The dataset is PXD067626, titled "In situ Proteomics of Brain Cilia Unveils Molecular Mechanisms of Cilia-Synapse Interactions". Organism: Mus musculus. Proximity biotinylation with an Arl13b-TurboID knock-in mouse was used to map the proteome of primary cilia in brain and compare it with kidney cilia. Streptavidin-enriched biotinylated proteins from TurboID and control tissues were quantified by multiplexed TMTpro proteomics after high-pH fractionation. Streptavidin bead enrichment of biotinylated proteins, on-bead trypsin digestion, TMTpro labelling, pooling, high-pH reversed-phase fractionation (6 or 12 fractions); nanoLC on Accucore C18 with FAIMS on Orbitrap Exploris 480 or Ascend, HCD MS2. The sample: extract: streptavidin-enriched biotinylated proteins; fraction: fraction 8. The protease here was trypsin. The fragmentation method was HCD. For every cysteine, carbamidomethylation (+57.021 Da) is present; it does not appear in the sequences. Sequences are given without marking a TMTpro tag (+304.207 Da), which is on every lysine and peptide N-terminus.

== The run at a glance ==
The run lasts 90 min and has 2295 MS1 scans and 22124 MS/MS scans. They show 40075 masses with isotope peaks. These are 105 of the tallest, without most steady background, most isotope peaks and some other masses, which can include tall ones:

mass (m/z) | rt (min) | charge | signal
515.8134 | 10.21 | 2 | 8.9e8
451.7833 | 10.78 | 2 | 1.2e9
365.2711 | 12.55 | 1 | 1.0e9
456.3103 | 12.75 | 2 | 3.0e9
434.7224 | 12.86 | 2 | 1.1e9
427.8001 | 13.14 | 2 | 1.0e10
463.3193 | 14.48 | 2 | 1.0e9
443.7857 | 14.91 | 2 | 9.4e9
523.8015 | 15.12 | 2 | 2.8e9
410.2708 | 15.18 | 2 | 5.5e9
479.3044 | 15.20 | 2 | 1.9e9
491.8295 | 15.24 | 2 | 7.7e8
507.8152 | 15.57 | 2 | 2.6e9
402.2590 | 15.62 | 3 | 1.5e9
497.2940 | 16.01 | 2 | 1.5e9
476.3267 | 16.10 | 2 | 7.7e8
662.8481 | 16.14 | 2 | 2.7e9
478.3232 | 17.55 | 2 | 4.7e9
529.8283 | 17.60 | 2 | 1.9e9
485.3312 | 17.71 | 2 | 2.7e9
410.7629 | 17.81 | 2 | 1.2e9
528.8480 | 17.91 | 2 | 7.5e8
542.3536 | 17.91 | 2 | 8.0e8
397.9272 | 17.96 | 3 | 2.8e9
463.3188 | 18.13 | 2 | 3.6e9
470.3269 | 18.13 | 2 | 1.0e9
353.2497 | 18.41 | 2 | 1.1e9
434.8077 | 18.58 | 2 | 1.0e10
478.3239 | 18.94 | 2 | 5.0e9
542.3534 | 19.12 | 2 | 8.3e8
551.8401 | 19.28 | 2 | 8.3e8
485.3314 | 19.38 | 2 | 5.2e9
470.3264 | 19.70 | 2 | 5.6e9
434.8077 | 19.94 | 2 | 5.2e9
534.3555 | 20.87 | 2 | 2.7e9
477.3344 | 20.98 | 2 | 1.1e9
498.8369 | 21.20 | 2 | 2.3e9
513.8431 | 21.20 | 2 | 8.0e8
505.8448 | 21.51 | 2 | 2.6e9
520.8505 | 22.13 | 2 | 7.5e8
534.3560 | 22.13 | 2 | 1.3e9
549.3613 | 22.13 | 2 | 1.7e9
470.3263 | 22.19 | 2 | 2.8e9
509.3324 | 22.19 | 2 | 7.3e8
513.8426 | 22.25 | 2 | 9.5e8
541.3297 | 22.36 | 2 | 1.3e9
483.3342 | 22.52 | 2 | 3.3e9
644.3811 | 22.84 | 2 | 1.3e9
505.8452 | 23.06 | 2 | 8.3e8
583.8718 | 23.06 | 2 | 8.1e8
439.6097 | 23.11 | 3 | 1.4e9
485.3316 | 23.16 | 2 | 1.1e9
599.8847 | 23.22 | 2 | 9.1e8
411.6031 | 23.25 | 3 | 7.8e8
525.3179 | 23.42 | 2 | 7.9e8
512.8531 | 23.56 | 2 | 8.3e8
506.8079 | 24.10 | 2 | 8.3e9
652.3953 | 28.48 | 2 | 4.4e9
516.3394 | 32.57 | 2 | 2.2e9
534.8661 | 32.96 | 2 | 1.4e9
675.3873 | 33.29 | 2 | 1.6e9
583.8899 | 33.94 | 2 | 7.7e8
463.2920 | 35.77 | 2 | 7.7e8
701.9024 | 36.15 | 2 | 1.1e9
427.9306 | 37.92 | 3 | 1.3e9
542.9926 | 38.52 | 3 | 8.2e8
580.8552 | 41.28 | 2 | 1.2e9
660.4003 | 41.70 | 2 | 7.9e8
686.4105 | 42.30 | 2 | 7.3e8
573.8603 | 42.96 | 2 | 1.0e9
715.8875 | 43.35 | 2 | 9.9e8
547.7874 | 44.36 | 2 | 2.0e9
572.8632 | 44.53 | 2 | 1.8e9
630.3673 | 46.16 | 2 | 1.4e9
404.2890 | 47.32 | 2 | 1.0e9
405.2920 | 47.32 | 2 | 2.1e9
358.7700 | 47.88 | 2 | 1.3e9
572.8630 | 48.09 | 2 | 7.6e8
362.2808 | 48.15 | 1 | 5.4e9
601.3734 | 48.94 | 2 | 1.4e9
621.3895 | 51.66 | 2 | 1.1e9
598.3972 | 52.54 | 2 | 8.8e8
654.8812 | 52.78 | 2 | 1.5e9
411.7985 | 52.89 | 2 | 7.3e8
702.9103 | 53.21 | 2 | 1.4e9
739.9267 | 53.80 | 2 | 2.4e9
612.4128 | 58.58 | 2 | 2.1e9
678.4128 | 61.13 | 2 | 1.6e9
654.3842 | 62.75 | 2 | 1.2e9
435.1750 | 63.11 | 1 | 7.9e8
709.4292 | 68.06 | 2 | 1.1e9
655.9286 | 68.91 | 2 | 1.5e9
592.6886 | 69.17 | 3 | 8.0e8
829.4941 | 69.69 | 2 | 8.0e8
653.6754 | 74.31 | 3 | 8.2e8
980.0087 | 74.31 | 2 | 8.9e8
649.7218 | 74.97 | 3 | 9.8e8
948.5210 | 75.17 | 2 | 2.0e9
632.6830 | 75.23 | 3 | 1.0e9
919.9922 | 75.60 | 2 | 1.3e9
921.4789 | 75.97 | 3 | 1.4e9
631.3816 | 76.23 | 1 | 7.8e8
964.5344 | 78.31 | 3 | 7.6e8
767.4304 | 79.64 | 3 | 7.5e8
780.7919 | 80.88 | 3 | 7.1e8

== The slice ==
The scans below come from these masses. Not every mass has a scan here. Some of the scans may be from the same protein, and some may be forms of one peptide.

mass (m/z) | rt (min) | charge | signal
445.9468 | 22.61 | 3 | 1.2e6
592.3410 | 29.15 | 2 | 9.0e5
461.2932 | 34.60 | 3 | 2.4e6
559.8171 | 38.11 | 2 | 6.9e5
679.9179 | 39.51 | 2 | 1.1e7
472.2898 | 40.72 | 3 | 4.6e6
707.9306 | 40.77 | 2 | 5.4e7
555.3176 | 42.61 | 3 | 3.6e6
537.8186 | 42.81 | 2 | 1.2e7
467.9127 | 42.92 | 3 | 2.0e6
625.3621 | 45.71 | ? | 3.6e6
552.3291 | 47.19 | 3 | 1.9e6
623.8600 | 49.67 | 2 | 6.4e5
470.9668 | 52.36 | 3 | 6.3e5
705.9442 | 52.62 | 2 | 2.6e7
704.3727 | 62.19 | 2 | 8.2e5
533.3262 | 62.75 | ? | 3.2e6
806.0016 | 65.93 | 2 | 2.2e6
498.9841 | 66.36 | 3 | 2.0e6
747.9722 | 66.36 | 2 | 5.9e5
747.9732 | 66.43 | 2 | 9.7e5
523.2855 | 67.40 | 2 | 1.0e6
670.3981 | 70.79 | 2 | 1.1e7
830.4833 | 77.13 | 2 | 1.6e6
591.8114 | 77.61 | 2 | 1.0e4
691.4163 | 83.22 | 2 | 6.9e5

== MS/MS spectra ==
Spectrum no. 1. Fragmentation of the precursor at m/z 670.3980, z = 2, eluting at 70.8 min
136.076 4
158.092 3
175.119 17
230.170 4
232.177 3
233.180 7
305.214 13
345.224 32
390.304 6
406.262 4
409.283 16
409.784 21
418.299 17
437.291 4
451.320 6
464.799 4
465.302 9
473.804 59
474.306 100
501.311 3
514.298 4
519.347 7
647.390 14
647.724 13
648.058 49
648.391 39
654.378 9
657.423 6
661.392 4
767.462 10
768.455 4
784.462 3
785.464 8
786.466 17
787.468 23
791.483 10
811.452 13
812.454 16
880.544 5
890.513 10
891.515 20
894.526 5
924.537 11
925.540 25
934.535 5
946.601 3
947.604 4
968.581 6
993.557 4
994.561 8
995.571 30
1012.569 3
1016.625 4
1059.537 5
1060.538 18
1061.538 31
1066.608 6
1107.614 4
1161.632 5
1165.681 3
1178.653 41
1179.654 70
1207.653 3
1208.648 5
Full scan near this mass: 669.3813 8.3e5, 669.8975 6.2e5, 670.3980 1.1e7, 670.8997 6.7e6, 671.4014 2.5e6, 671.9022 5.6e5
Interpretation: TTFLLDAVR [highly likely]
Ion assignments: y1-NH3 at 158.092, y1 at 175.119, whole tag at 305.214, y3 at 345.224, b1 at 406.262, b3 at 654.378, parent-H2O(2+) at 661.392, b4 at 767.462, b5 at 880.544, y8 at 934.535, b6 at 995.571, b7 at 1066.608, b8 at 1165.681

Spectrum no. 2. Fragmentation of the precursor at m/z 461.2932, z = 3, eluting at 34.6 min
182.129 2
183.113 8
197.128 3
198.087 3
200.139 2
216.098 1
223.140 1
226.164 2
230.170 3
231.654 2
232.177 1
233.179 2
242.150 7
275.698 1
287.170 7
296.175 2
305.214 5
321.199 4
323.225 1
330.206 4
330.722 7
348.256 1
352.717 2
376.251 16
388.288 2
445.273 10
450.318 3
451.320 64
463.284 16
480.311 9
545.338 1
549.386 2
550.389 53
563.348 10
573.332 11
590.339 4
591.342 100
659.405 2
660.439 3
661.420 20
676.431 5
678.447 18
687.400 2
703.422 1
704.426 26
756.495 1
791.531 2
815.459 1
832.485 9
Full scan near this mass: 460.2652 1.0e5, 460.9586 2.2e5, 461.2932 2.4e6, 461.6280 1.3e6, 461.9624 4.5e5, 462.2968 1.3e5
Interpretation: ASQIQVK [almost certain]
Ion assignments: int(SQ-H2O) at 198.087, int(SQ) at 216.098, y1(2+) at 226.164, int(QI) at 242.150, y2(2+) at 275.698, whole tag at 305.214, a1 at 348.256, b1 at 376.251, b2-H2O at 445.273, y1 at 451.320, b2 at 463.284, y2 at 550.389, a3 at 563.348, b3-H2O at 573.332, b3 at 591.342, y3-H2O at 660.439, y3-NH3 at 661.420, a4 at 676.431, y3 at 678.447, b4-NH3 at 687.400, b4 at 704.426, y4 at 791.531, b5-NH3 at 815.459, b5 at 832.485

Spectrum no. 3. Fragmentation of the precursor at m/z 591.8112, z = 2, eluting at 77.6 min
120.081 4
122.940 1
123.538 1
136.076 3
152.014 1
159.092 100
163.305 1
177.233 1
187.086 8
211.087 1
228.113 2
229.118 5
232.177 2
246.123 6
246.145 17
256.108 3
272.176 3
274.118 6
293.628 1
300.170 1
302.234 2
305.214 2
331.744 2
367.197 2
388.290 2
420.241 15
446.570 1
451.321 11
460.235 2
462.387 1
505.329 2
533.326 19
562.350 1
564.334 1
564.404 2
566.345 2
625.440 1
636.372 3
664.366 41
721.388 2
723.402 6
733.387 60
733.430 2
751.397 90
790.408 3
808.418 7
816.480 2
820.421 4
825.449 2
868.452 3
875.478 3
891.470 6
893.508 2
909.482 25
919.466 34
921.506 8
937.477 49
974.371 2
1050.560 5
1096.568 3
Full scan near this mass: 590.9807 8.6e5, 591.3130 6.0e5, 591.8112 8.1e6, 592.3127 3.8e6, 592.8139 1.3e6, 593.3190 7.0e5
Interpretation: DLMSWIN [almost certain]
Ion assignments: immonium W at 159.092, y2-NH3 at 229.118, int(SW-CO) at 246.123, y2 at 246.145, int(SW-H2O) at 256.108, int(WI-CO) at 272.176, int(SW) at 274.118, int(WI) at 300.170, whole tag at 305.214, b1 at 420.241, a2 at 505.329, b2 at 533.326, a3 at 636.372, b3 at 664.366, a4 at 723.402, b4-H2O at 733.387, b4 at 751.397, a5 at 909.482, b5-H2O at 919.466, b5 at 937.477, b6 at 1050.560

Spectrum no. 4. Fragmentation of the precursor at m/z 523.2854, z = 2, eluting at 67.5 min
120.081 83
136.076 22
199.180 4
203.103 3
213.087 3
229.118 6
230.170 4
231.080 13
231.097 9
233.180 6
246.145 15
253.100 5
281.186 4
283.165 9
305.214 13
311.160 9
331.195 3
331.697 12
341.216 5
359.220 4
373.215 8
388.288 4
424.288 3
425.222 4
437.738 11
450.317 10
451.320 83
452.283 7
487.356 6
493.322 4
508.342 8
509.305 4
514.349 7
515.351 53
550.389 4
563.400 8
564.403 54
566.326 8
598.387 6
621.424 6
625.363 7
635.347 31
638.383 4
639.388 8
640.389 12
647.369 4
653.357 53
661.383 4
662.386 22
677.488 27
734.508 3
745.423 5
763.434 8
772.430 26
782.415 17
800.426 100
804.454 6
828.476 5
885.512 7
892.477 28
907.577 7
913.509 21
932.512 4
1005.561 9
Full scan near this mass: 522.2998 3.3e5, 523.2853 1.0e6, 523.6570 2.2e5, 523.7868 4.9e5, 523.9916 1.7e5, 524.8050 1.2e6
Interpretation: FGGSFLN [almost certain]
Ion assignments: immonium F at 120.081, y2-NH3 at 229.118, y2 at 246.145, whole tag at 305.214, a1 at 424.288, b1 at 452.283, b2 at 509.305, b3 at 566.326, a4 at 625.363, b4-H2O at 635.347, b4 at 653.357, a5 at 772.430, b5-H2O at 782.415, b5 at 800.426, a6 at 885.512, b6 at 913.509

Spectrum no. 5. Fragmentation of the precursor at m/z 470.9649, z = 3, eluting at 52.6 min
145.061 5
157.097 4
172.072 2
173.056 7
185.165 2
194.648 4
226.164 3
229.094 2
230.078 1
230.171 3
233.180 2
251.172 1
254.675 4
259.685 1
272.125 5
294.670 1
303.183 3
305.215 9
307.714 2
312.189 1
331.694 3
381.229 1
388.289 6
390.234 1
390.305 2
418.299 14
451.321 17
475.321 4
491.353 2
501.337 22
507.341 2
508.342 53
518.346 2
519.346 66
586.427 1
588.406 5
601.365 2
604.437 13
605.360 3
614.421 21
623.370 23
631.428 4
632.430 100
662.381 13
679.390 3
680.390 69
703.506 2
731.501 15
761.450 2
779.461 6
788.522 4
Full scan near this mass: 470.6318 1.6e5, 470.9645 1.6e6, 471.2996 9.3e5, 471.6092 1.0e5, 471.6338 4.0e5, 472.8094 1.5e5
Interpretation: LTIVGDGK [almost certain]
Ion assignments: int(GD-CO) at 145.061, int(VG) at 157.097, int(GD) at 173.056, y1(2+) at 226.164, int(GDG) at 230.078, y2(2+) at 254.675, int(VGD) at 272.125, y3-H2O(2+) at 303.183, whole tag at 305.215, y3(2+) at 312.189, y4-H2O(2+) at 331.694, y5-H2O(2+) at 381.229, y5(2+) at 390.234, a1 at 390.305, b1 at 418.299, y1 at 451.321, a2 at 491.353, b2-H2O at 501.337, y2 at 508.342, b2 at 519.346, a3 at 604.437, y3-H2O at 605.360, b3-H2O at 614.421, y3 at 623.370, b3 at 632.430, y4-H2O at 662.381, y4 at 680.390, a4 at 703.506, b4 at 731.501, y5-H2O at 761.450, y5 at 779.461, b5 at 788.522

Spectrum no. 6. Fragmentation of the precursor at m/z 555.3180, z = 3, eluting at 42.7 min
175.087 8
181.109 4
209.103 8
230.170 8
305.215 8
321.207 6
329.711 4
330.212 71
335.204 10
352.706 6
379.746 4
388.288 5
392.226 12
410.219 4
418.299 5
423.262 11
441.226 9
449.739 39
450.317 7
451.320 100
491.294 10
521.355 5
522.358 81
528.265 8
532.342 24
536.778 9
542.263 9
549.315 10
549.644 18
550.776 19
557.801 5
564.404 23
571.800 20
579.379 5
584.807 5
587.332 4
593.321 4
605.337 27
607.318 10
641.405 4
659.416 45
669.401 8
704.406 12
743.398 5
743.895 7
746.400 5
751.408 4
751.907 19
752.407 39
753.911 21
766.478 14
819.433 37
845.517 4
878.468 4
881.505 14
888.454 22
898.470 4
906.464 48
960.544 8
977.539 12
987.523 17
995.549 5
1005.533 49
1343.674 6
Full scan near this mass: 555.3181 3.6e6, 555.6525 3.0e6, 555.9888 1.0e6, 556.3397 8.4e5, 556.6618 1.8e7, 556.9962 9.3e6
Interpretation: WNVDSVHAK [almost certain]
Ion assignments: int(HA-CO) at 181.109, int(HA) at 209.103, whole tag at 305.215, y3(2+) at 330.212, y4(2+) at 379.746, y5(2+) at 423.262, y1 at 451.320, b1 at 491.294, y2 at 522.358, parent-H2O(3+) at 549.315, parent-NH3(3+) at 549.644, b7(2+) at 571.800, y8(2+) at 587.332, b2 at 605.337, b8(2+) at 607.318, y3-H2O at 641.405, y3 at 659.416, b3 at 704.406, b4 at 819.433, y5 at 845.517, a5 at 878.468, b5-H2O at 888.454, b5 at 906.464, y6 at 960.544, a6 at 977.539, b6-H2O at 987.523, b6 at 1005.533

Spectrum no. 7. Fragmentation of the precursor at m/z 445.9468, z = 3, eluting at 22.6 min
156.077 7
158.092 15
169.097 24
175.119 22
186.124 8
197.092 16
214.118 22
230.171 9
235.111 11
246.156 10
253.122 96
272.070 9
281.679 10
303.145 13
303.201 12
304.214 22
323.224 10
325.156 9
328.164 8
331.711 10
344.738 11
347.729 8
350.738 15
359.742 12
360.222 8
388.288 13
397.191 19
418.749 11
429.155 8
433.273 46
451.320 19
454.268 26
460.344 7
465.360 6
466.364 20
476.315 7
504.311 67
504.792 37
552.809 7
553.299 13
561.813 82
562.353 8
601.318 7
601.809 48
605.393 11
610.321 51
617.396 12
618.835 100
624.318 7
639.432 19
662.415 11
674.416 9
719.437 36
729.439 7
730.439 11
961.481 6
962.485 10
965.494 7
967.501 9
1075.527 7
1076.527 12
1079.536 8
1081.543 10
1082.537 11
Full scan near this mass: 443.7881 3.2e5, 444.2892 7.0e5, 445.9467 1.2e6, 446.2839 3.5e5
Interpretation: QALGGAT(-h2o)K [highly likely]
Ion assignments: y3(2+) at 303.201, y4(2+) at 331.711, y5(2+) at 360.222, b1 at 433.273, y1 at 451.320, a2 at 476.315, b2 at 504.311, y3 at 605.393, b3 at 617.396, y4 at 662.415, b4 at 674.416, y5 at 719.437

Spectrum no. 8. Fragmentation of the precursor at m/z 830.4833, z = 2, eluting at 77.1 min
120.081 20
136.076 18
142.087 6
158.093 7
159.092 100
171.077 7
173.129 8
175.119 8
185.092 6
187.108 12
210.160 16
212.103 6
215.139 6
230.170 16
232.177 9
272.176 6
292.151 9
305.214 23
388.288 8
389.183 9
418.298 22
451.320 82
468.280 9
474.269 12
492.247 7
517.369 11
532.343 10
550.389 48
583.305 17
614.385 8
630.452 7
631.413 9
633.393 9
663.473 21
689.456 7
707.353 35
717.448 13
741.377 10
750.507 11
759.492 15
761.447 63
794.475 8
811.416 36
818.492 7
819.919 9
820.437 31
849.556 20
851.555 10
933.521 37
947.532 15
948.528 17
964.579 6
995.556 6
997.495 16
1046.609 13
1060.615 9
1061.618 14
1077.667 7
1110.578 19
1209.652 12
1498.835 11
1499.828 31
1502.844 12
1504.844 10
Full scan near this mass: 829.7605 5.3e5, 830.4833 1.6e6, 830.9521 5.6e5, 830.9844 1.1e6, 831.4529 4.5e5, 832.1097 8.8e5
Interpretation: YDLDWLVK [almost certain]
Ion assignments: immonium Y at 136.076, immonium W at 159.092, whole tag at 305.214, y1 at 451.320, b1 at 468.280, y2 at 550.389, b2 at 583.305, y3 at 663.473, b4 at 811.416, y4 at 849.556, y5 at 964.579, b5 at 997.495, y6 at 1077.667, b6 at 1110.578, b7 at 1209.652

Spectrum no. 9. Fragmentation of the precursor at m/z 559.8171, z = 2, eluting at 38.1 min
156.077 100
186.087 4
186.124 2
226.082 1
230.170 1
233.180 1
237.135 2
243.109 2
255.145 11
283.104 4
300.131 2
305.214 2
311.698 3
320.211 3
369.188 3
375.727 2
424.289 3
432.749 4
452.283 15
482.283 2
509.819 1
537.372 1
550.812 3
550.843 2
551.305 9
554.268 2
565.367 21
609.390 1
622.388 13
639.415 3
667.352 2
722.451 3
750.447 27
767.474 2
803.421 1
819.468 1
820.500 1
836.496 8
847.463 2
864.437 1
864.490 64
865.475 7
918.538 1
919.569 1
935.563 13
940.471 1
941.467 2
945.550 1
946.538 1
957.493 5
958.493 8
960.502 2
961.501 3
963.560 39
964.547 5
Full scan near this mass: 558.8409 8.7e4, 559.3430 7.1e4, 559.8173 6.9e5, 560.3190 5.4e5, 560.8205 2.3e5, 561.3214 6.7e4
Interpretation: FLGQNVH [almost certain]
Ion assignments: y1 at 156.077, int(GQ) at 186.087, y2-H2O at 237.135, int(QN) at 243.109, y2 at 255.145, int(GQN) at 300.131, whole tag at 305.214, y3 at 369.188, a1 at 424.289, b1 at 452.283, a2 at 537.372, parent-H2O(2+) at 550.812, parent-NH3(2+) at 551.305, y5 at 554.268, b2 at 565.367, b3 at 622.388, y6 at 667.352, a4 at 722.451, b4 at 750.447, a5 at 836.496, b5-NH3 at 847.463, b5 at 864.490, a6 at 935.563, b6-H2O at 945.550, b6-NH3 at 946.538, b6 at 963.560

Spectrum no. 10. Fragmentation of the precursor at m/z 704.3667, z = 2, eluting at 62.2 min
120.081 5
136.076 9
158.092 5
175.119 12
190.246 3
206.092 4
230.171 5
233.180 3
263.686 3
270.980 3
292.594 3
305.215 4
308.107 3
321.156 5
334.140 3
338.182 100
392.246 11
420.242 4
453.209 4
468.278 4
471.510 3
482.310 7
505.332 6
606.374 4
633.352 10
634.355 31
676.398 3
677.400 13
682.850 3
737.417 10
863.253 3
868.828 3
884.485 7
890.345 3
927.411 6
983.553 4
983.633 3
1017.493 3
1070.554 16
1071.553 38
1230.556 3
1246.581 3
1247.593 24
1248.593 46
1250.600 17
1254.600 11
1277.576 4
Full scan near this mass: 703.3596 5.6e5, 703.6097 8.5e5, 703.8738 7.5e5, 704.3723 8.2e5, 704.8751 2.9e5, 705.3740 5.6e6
Interpretation: SITMFADYR [almost certain]
Ion assignments: immonium F at 120.081, immonium Y at 136.076, y1-NH3 at 158.092, y1 at 175.119, whole tag at 305.215, y2-NH3 at 321.156, int(FAD) at 334.140, y2 at 338.182, b1 at 392.246, y3 at 453.209, b2 at 505.332, b3 at 606.374, b4 at 737.417, b5 at 884.485, b7 at 1070.554

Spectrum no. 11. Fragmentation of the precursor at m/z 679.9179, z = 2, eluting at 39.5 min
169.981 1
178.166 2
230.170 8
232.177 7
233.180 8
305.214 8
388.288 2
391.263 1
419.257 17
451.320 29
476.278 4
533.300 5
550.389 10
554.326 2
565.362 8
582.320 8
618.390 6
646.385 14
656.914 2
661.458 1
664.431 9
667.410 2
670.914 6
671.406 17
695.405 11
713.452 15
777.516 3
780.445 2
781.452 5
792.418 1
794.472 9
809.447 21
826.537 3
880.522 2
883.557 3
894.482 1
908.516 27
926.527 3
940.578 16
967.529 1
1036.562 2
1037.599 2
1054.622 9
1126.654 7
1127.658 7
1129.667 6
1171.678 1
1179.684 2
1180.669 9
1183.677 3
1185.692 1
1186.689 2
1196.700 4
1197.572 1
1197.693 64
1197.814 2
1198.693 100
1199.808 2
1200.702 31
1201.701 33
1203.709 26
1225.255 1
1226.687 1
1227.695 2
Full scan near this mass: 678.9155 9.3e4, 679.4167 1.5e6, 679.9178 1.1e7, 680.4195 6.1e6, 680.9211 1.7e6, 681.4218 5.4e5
Interpretation: NGGLYVK [almost certain]
Ion assignments: whole tag at 305.214, a1 at 391.263, b1 at 419.257, y1 at 451.320, b2 at 476.278, b3 at 533.300, y2 at 550.389, a4 at 618.390, b4 at 646.385, parent-H2O(2+) at 670.914, parent-NH3(2+) at 671.406, y3 at 713.452, a5 at 781.452, b5-NH3 at 792.418, b5 at 809.447, y4 at 826.537, a6 at 880.522, y5 at 883.557, b6 at 908.516, y6 at 940.578

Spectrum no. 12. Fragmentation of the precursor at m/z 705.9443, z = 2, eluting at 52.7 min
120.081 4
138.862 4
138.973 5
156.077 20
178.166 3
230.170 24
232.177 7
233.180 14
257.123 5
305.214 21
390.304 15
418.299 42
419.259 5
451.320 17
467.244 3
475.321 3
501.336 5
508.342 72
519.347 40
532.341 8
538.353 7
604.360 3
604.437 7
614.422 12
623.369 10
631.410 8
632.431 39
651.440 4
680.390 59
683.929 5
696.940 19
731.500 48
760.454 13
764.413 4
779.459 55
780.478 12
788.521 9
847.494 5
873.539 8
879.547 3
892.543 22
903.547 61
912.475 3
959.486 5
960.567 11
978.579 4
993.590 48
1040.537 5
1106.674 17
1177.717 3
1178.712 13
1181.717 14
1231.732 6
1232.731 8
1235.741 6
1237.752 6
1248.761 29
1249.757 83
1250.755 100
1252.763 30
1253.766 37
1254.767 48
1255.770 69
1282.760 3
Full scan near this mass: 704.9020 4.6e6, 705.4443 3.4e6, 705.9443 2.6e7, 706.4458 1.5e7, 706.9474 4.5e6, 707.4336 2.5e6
Same neutral mass as scan 5, at another charge and at about the same time. Shared peaks include scan 5's b3, b4, b5, y1, y2, y3, y4 and y5.
Interpretation: LTIVGDGK [almost certain]
Ion assignments: whole tag at 305.214, a1 at 390.304, b1 at 418.299, y1 at 451.320, b2-H2O at 501.336, y2 at 508.342, b2 at 519.347, a3 at 604.437, b3-H2O at 614.422, y3 at 623.369, b3 at 632.431, y4 at 680.390, parent-H2O(2+) at 696.940, b4 at 731.500, y5 at 779.459, b5 at 788.521, y6 at 892.543, b6 at 903.547, b7 at 960.567, y7 at 993.590

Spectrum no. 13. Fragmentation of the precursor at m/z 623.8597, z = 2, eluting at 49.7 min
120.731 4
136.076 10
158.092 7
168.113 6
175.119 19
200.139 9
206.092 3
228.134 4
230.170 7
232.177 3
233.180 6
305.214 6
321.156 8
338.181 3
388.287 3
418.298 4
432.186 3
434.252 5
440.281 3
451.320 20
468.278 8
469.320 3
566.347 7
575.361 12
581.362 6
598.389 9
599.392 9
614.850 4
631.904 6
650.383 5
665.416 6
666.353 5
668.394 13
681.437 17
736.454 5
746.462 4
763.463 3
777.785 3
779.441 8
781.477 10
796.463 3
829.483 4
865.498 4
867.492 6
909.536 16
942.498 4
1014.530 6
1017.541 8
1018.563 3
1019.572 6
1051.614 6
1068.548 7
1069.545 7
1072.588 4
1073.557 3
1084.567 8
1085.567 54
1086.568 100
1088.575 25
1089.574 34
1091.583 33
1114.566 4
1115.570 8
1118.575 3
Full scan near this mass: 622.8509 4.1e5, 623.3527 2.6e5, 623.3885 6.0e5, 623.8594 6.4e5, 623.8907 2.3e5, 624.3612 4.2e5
Interpretation: YLSLQYR [almost certain]
Ion assignments: immonium Y at 136.076, y1-NH3 at 158.092, y1 at 175.119, whole tag at 305.214, y2-NH3 at 321.156, y2 at 338.181, a1 at 440.281, b1 at 468.278, b2 at 581.362, parent-H2O(2+) at 614.850, b3-H2O at 650.383, y5 at 666.353, b3 at 668.394, b4-H2O at 763.463, y6 at 779.441, b4 at 781.477, b5 at 909.536

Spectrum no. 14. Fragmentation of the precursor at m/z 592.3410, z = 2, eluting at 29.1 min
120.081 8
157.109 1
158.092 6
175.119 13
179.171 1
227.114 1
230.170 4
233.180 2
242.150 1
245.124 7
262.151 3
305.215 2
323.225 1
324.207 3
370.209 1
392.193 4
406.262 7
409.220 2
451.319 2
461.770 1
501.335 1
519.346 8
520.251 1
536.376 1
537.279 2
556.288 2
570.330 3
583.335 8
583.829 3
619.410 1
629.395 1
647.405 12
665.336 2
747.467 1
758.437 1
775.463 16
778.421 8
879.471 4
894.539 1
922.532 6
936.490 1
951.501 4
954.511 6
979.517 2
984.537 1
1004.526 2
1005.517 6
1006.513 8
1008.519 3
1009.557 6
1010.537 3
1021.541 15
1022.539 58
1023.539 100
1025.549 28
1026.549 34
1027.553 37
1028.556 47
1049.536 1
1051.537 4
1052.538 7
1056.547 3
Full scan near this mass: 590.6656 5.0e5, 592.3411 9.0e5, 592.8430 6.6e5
Interpretation: TLQQFSR [almost certain]
Ion assignments: immonium F at 120.081, y1-H2O at 157.109, y1-NH3 at 158.092, y1 at 175.119, y2-NH3 at 245.124, y2 at 262.151, whole tag at 305.215, int(LQQ) at 370.209, y3-NH3 at 392.193, b1 at 406.262, y3 at 409.220, b2-H2O at 501.335, b2 at 519.346, y4-NH3 at 520.251, y4 at 537.279, parent-H2O(2+) at 583.335, parent-NH3(2+) at 583.829, a3 at 619.410, b3-H2O at 629.395, b3 at 647.405, y5 at 665.336, a4 at 747.467, b4-NH3 at 758.437, b4 at 775.463, y6 at 778.421, a5 at 894.539, b5 at 922.532, b6 at 1009.557

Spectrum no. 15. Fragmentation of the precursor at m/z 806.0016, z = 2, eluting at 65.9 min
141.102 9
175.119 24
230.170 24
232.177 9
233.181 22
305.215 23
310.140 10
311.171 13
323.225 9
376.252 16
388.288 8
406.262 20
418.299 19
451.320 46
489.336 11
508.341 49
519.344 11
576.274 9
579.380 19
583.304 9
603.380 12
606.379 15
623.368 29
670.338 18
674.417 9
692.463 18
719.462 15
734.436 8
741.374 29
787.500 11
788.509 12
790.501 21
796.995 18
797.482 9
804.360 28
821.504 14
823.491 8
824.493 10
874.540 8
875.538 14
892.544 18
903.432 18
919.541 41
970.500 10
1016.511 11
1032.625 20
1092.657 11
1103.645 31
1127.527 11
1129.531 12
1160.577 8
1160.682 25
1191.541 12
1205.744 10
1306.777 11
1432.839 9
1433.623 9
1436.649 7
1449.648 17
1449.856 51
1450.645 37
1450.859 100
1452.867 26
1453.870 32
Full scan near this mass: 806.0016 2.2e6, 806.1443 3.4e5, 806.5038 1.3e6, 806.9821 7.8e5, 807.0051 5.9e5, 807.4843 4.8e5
Interpretation: TLSLAEIQK [almost certain]
Ion assignments: whole tag at 305.215, b1 at 406.262, y1 at 451.320, b2 at 519.344, y2 at 579.380, y8(2+) at 603.380, b3 at 606.379, y3 at 692.463, b4 at 719.462, b5 at 790.501, parent-H2O(2+) at 796.995, parent-NH3(2+) at 797.482, y4 at 821.504, y5-H2O at 874.540, y5 at 892.544, b6 at 919.541, b7 at 1032.625, y7 at 1092.657, b8 at 1160.682, y8 at 1205.744

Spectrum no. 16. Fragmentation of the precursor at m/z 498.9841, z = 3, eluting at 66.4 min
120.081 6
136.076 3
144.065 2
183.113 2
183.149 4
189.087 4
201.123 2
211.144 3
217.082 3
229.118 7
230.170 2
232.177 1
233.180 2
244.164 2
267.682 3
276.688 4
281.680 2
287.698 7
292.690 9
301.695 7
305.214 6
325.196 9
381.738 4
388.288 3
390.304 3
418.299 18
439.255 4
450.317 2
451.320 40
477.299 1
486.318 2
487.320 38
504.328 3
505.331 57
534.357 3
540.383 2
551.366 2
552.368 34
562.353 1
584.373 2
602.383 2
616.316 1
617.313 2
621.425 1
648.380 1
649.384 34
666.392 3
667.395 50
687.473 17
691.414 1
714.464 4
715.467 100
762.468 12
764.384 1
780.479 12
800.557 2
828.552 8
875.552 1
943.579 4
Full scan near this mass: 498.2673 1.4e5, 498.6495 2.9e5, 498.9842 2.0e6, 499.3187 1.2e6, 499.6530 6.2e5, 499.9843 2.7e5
Interpretation: ISPLLDTK [almost certain]
Ion assignments: int(PL-CO) at 183.149, int(DT-CO) at 189.087, int(LD-CO) at 201.123, int(PL) at 211.144, int(DT) at 217.082, int(LD) at 229.118, y2-H2O(2+) at 267.682, y2(2+) at 276.688, whole tag at 305.214, y3-H2O(2+) at 325.196, y4-H2O(2+) at 381.738, a1 at 390.304, b1 at 418.299, int(PLLD) at 439.255, y1 at 451.320, b2-H2O at 487.320, b2 at 505.331, y2-H2O at 534.357, y2 at 552.368, b3-H2O at 584.373, b3 at 602.383, y3-H2O at 649.384, y3 at 667.395, a4 at 687.473, b4 at 715.467, y4-H2O at 762.468, y4 at 780.479, a5 at 800.557, b5 at 828.552, y5-H2O at 875.552, b6 at 943.579

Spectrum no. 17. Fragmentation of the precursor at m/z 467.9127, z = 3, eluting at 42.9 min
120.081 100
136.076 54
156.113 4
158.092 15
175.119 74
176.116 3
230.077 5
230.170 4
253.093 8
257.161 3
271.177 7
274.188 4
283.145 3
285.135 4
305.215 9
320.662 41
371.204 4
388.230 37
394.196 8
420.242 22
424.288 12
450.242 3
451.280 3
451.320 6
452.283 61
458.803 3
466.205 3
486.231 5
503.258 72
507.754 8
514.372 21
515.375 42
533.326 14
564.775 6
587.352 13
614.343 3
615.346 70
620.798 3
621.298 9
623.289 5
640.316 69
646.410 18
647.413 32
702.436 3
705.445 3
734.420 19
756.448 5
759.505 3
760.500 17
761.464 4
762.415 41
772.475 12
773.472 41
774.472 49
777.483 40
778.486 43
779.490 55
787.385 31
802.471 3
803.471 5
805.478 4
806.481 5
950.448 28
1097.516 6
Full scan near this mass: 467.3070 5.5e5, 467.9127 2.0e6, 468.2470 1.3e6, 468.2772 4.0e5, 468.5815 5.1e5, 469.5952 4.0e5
Interpretation: FYFHDNVR [almost certain]
Ion assignments: immonium F at 120.081, immonium Y at 136.076, y1-NH3 at 158.092, y1 at 175.119, int(DN) at 230.077, int(HD) at 253.093, y2-NH3 at 257.161, y2 at 274.188, int(FH) at 285.135, whole tag at 305.215, y5(2+) at 320.662, y3-NH3 at 371.204, y3 at 388.230, y6(2+) at 394.196, a1 at 424.288, b4(2+) at 450.242, b1 at 452.283, int(HDNV) at 466.205, y4-NH3 at 486.231, y4 at 503.258, b5(2+) at 507.754, b6(2+) at 564.775, a2 at 587.352, b2 at 615.346, y5-NH3 at 623.289, y5 at 640.316, a3 at 734.420, b3 at 762.415, y6 at 787.385, y7 at 950.448

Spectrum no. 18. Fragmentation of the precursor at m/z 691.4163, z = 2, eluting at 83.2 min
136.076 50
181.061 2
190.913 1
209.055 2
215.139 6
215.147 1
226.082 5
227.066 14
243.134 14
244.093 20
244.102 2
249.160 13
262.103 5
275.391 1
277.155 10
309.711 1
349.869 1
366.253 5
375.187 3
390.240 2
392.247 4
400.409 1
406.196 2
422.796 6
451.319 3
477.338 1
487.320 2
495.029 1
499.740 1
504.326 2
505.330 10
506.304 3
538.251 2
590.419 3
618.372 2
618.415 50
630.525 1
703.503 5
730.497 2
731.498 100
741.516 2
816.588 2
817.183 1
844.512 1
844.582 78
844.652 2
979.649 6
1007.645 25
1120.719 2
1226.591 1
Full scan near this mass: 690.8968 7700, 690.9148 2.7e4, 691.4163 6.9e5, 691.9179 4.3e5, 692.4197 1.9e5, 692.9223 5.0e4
Interpretation: SLLILYLEN [almost certain]
Ion assignments: immonium Y at 136.076, int(LE-CO) at 215.139, int(LE) at 243.134, y2-H2O at 244.093, int(LY-CO) at 249.160, y2 at 262.103, int(LY) at 277.155, y3 at 375.187, int(ILY) at 390.240, b1 at 392.247, int(YLE) at 406.196, a2 at 477.338, b2-H2O at 487.320, b2 at 505.330, y4 at 538.251, a3 at 590.419, b3 at 618.415, a4 at 703.503, b4 at 731.498, a5 at 816.588, b5 at 844.582, a6 at 979.649, b6 at 1007.645

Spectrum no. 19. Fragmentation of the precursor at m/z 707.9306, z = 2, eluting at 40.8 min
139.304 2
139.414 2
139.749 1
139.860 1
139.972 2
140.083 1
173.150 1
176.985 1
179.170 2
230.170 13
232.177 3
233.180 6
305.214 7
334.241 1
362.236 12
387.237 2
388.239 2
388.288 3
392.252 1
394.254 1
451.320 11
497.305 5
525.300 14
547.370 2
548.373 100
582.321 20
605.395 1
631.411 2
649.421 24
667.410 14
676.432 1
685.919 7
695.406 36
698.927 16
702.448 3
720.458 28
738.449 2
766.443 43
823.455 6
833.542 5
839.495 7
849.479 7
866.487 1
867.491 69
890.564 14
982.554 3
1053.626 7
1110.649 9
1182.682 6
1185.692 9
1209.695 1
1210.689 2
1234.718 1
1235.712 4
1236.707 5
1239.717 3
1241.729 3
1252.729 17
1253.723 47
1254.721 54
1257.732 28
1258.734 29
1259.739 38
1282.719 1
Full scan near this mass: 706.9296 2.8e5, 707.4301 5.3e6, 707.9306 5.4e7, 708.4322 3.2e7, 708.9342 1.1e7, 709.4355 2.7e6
Interpretation: GYGIATPK [almost certain]
Ion assignments: whole tag at 305.214, a1 at 334.241, b1 at 362.236, y1 at 451.320, a2 at 497.305, b2 at 525.300, y2 at 548.373, b3 at 582.321, y3-H2O at 631.411, y3 at 649.421, a4 at 667.410, b4 at 695.406, parent-H2O(2+) at 698.927, y4-H2O at 702.448, y4 at 720.458, a5 at 738.449, b5 at 766.443, y5 at 833.542, a6 at 839.495, b6-H2O at 849.479, b6 at 867.491, y6 at 890.564, y7 at 1053.626

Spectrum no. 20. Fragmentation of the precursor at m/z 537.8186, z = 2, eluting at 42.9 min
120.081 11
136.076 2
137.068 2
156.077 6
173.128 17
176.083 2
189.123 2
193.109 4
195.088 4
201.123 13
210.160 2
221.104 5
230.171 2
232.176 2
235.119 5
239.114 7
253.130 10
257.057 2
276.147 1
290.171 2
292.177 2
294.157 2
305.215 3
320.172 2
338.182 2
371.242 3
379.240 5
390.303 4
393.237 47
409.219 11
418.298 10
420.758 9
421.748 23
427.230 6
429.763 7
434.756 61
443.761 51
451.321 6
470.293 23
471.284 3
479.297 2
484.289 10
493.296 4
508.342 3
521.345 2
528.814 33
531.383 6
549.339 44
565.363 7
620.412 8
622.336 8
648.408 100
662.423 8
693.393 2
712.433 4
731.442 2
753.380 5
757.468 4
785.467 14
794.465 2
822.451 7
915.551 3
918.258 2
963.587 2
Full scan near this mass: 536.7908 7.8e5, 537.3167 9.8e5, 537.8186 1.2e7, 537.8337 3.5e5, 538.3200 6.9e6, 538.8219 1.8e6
Interpretation: LMVHTVA [almost certain]
Ion assignments: int(TV-CO) at 173.128, y2 at 189.123, int(TV) at 201.123, int(HT-H2O) at 221.104, int(HT) at 239.114, y3 at 290.171, whole tag at 305.215, y6-H2O(2+) at 320.172, int(VHT) at 338.182, a1 at 390.303, b4(2+) at 393.237, y4-H2O at 409.219, b1 at 418.298, y4 at 427.230, b5-H2O(2+) at 434.756, b5(2+) at 443.761, b6-H2O(2+) at 484.289, b6(2+) at 493.296, a2 at 521.345, parent-H2O(2+) at 528.814, b2 at 549.339, a3 at 620.412, b3 at 648.408, a4 at 757.468, b4 at 785.467

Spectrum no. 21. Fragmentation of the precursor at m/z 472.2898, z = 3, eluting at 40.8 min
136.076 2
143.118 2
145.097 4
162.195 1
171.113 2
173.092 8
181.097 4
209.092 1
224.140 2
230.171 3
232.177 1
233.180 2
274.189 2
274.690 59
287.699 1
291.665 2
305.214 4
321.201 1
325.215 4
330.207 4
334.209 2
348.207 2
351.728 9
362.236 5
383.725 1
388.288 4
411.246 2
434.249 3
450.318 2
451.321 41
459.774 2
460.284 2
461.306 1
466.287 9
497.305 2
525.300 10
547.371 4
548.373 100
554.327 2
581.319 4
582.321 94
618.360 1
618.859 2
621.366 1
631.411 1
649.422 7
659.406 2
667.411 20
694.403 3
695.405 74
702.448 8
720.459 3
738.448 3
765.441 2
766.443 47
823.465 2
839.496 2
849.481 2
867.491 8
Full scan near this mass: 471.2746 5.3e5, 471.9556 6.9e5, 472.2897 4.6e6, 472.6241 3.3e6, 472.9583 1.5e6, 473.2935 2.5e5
The same neutral mass as scan 19, at another charge and at about the same time. Recurring here: scan 19's b3, b4, b5, b6, y1, y2, y3 and y4.
Interpretation: GYGIATPK [almost certain]
Ion assignments: immonium Y at 136.076, int(GI-CO) at 143.118, int(AT-CO) at 145.097, int(GI) at 171.113, int(AT) at 173.092, y2(2+) at 274.690, whole tag at 305.214, y3(2+) at 325.215, y4-H2O(2+) at 351.728, b1 at 362.236, y1 at 451.321, parent-H2O(3+) at 466.287, a2 at 497.305, b2 at 525.300, y2 at 548.373, a3 at 554.327, b3 at 582.321, y3-H2O at 631.411, y3 at 649.422, a4 at 667.411, b4 at 695.405, y4-H2O at 702.448, y4 at 720.459, a5 at 738.448, b5 at 766.443, a6 at 839.496, b6-H2O at 849.481, b6 at 867.491

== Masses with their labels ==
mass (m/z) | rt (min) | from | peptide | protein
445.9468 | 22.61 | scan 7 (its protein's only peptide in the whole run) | QALGGAT(-h2o)K | Cplx1 (or a close relative) (rests on one peptide)
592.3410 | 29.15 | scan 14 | TLQQFSR | Sptan1
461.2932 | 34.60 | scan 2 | ASQIQVK | Sptan1
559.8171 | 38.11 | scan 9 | FLGQNVH | Inpp4a
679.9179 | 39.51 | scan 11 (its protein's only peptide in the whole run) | NGGLYVK | Adck5 (rests on one peptide)
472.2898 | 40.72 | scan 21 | GYGIATPK | Gria2 (or a close relative)
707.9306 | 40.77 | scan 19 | GYGIATPK | Gria2 (or a close relative)
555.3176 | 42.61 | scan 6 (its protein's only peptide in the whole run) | WNVDSVHAK | Parva (rests on one peptide)
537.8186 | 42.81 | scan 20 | LMVHTVA | Sptan1
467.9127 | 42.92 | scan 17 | FYFHDNVR | Ranbp6
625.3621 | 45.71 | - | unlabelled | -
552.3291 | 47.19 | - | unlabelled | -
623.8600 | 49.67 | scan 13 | YLSLQYR | Inpp4a
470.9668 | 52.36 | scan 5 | LTIVGDGK | Gria2
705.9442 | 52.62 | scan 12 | LTIVGDGK | Gria2
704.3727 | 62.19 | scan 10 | SITMFADYR | QNG1
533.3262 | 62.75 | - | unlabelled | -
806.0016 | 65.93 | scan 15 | TLSLAEIQK | Gigyf2
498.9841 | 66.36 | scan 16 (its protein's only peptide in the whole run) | ISPLLDTK | Scrn3 (rests on one peptide)
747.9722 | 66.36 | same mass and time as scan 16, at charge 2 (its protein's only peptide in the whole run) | ISPLLDTK | Scrn3 (rests on one peptide)
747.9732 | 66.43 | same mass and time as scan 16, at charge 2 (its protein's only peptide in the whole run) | ISPLLDTK | Scrn3 (rests on one peptide)
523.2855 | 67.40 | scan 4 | FGGSFLN | QNG1
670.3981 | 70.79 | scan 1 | TTFLLDAVR | Ranbp6
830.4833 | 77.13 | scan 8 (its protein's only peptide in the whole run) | YDLDWLVK | Tmlhe (rests on one peptide)
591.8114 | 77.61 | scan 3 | DLMSWIN | Sptan1
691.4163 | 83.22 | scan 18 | SLLILYLEN | Ranbp6

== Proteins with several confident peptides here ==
- Scans 1, 17 and 18: 3 peptides of Ran-binding protein 6 (Ranbp6, Q8BIV3). These scans cover residues 50-58, 484-492 and 721-728 of its 1105 residues.
- Scans 2, 3, 14 and 20: 4 peptides of Spectrin alpha chain, non-erythrocytic 1 (Sptan1, P16546). These scans cover residues 329-335, 1197-1203, 1350-1356 and 1552-1558 of its 2472 residues.
- Scans 4 and 10: 2 peptides of Queuosine 5'-phosphate N-glycosylase/hydrolase (QNG1, G3X8U3). These scans cover residues 161-167 and 231-239 of its 338 residues.
- Scans 5, 12, 19 and 21: 2 peptides of Glutamate receptor 2 (Gria2, P23819). These scans cover residues 463-470 and 752-759 of its 883 residues. 1 of the peptides could also come from a close relative.
- Scans 9 and 13: 2 peptides of Inositol polyphosphate-4-phosphatase type I A (Inpp4a, Q9EPW0). These scans cover residues 629-635 and 823-829 of its 939 residues.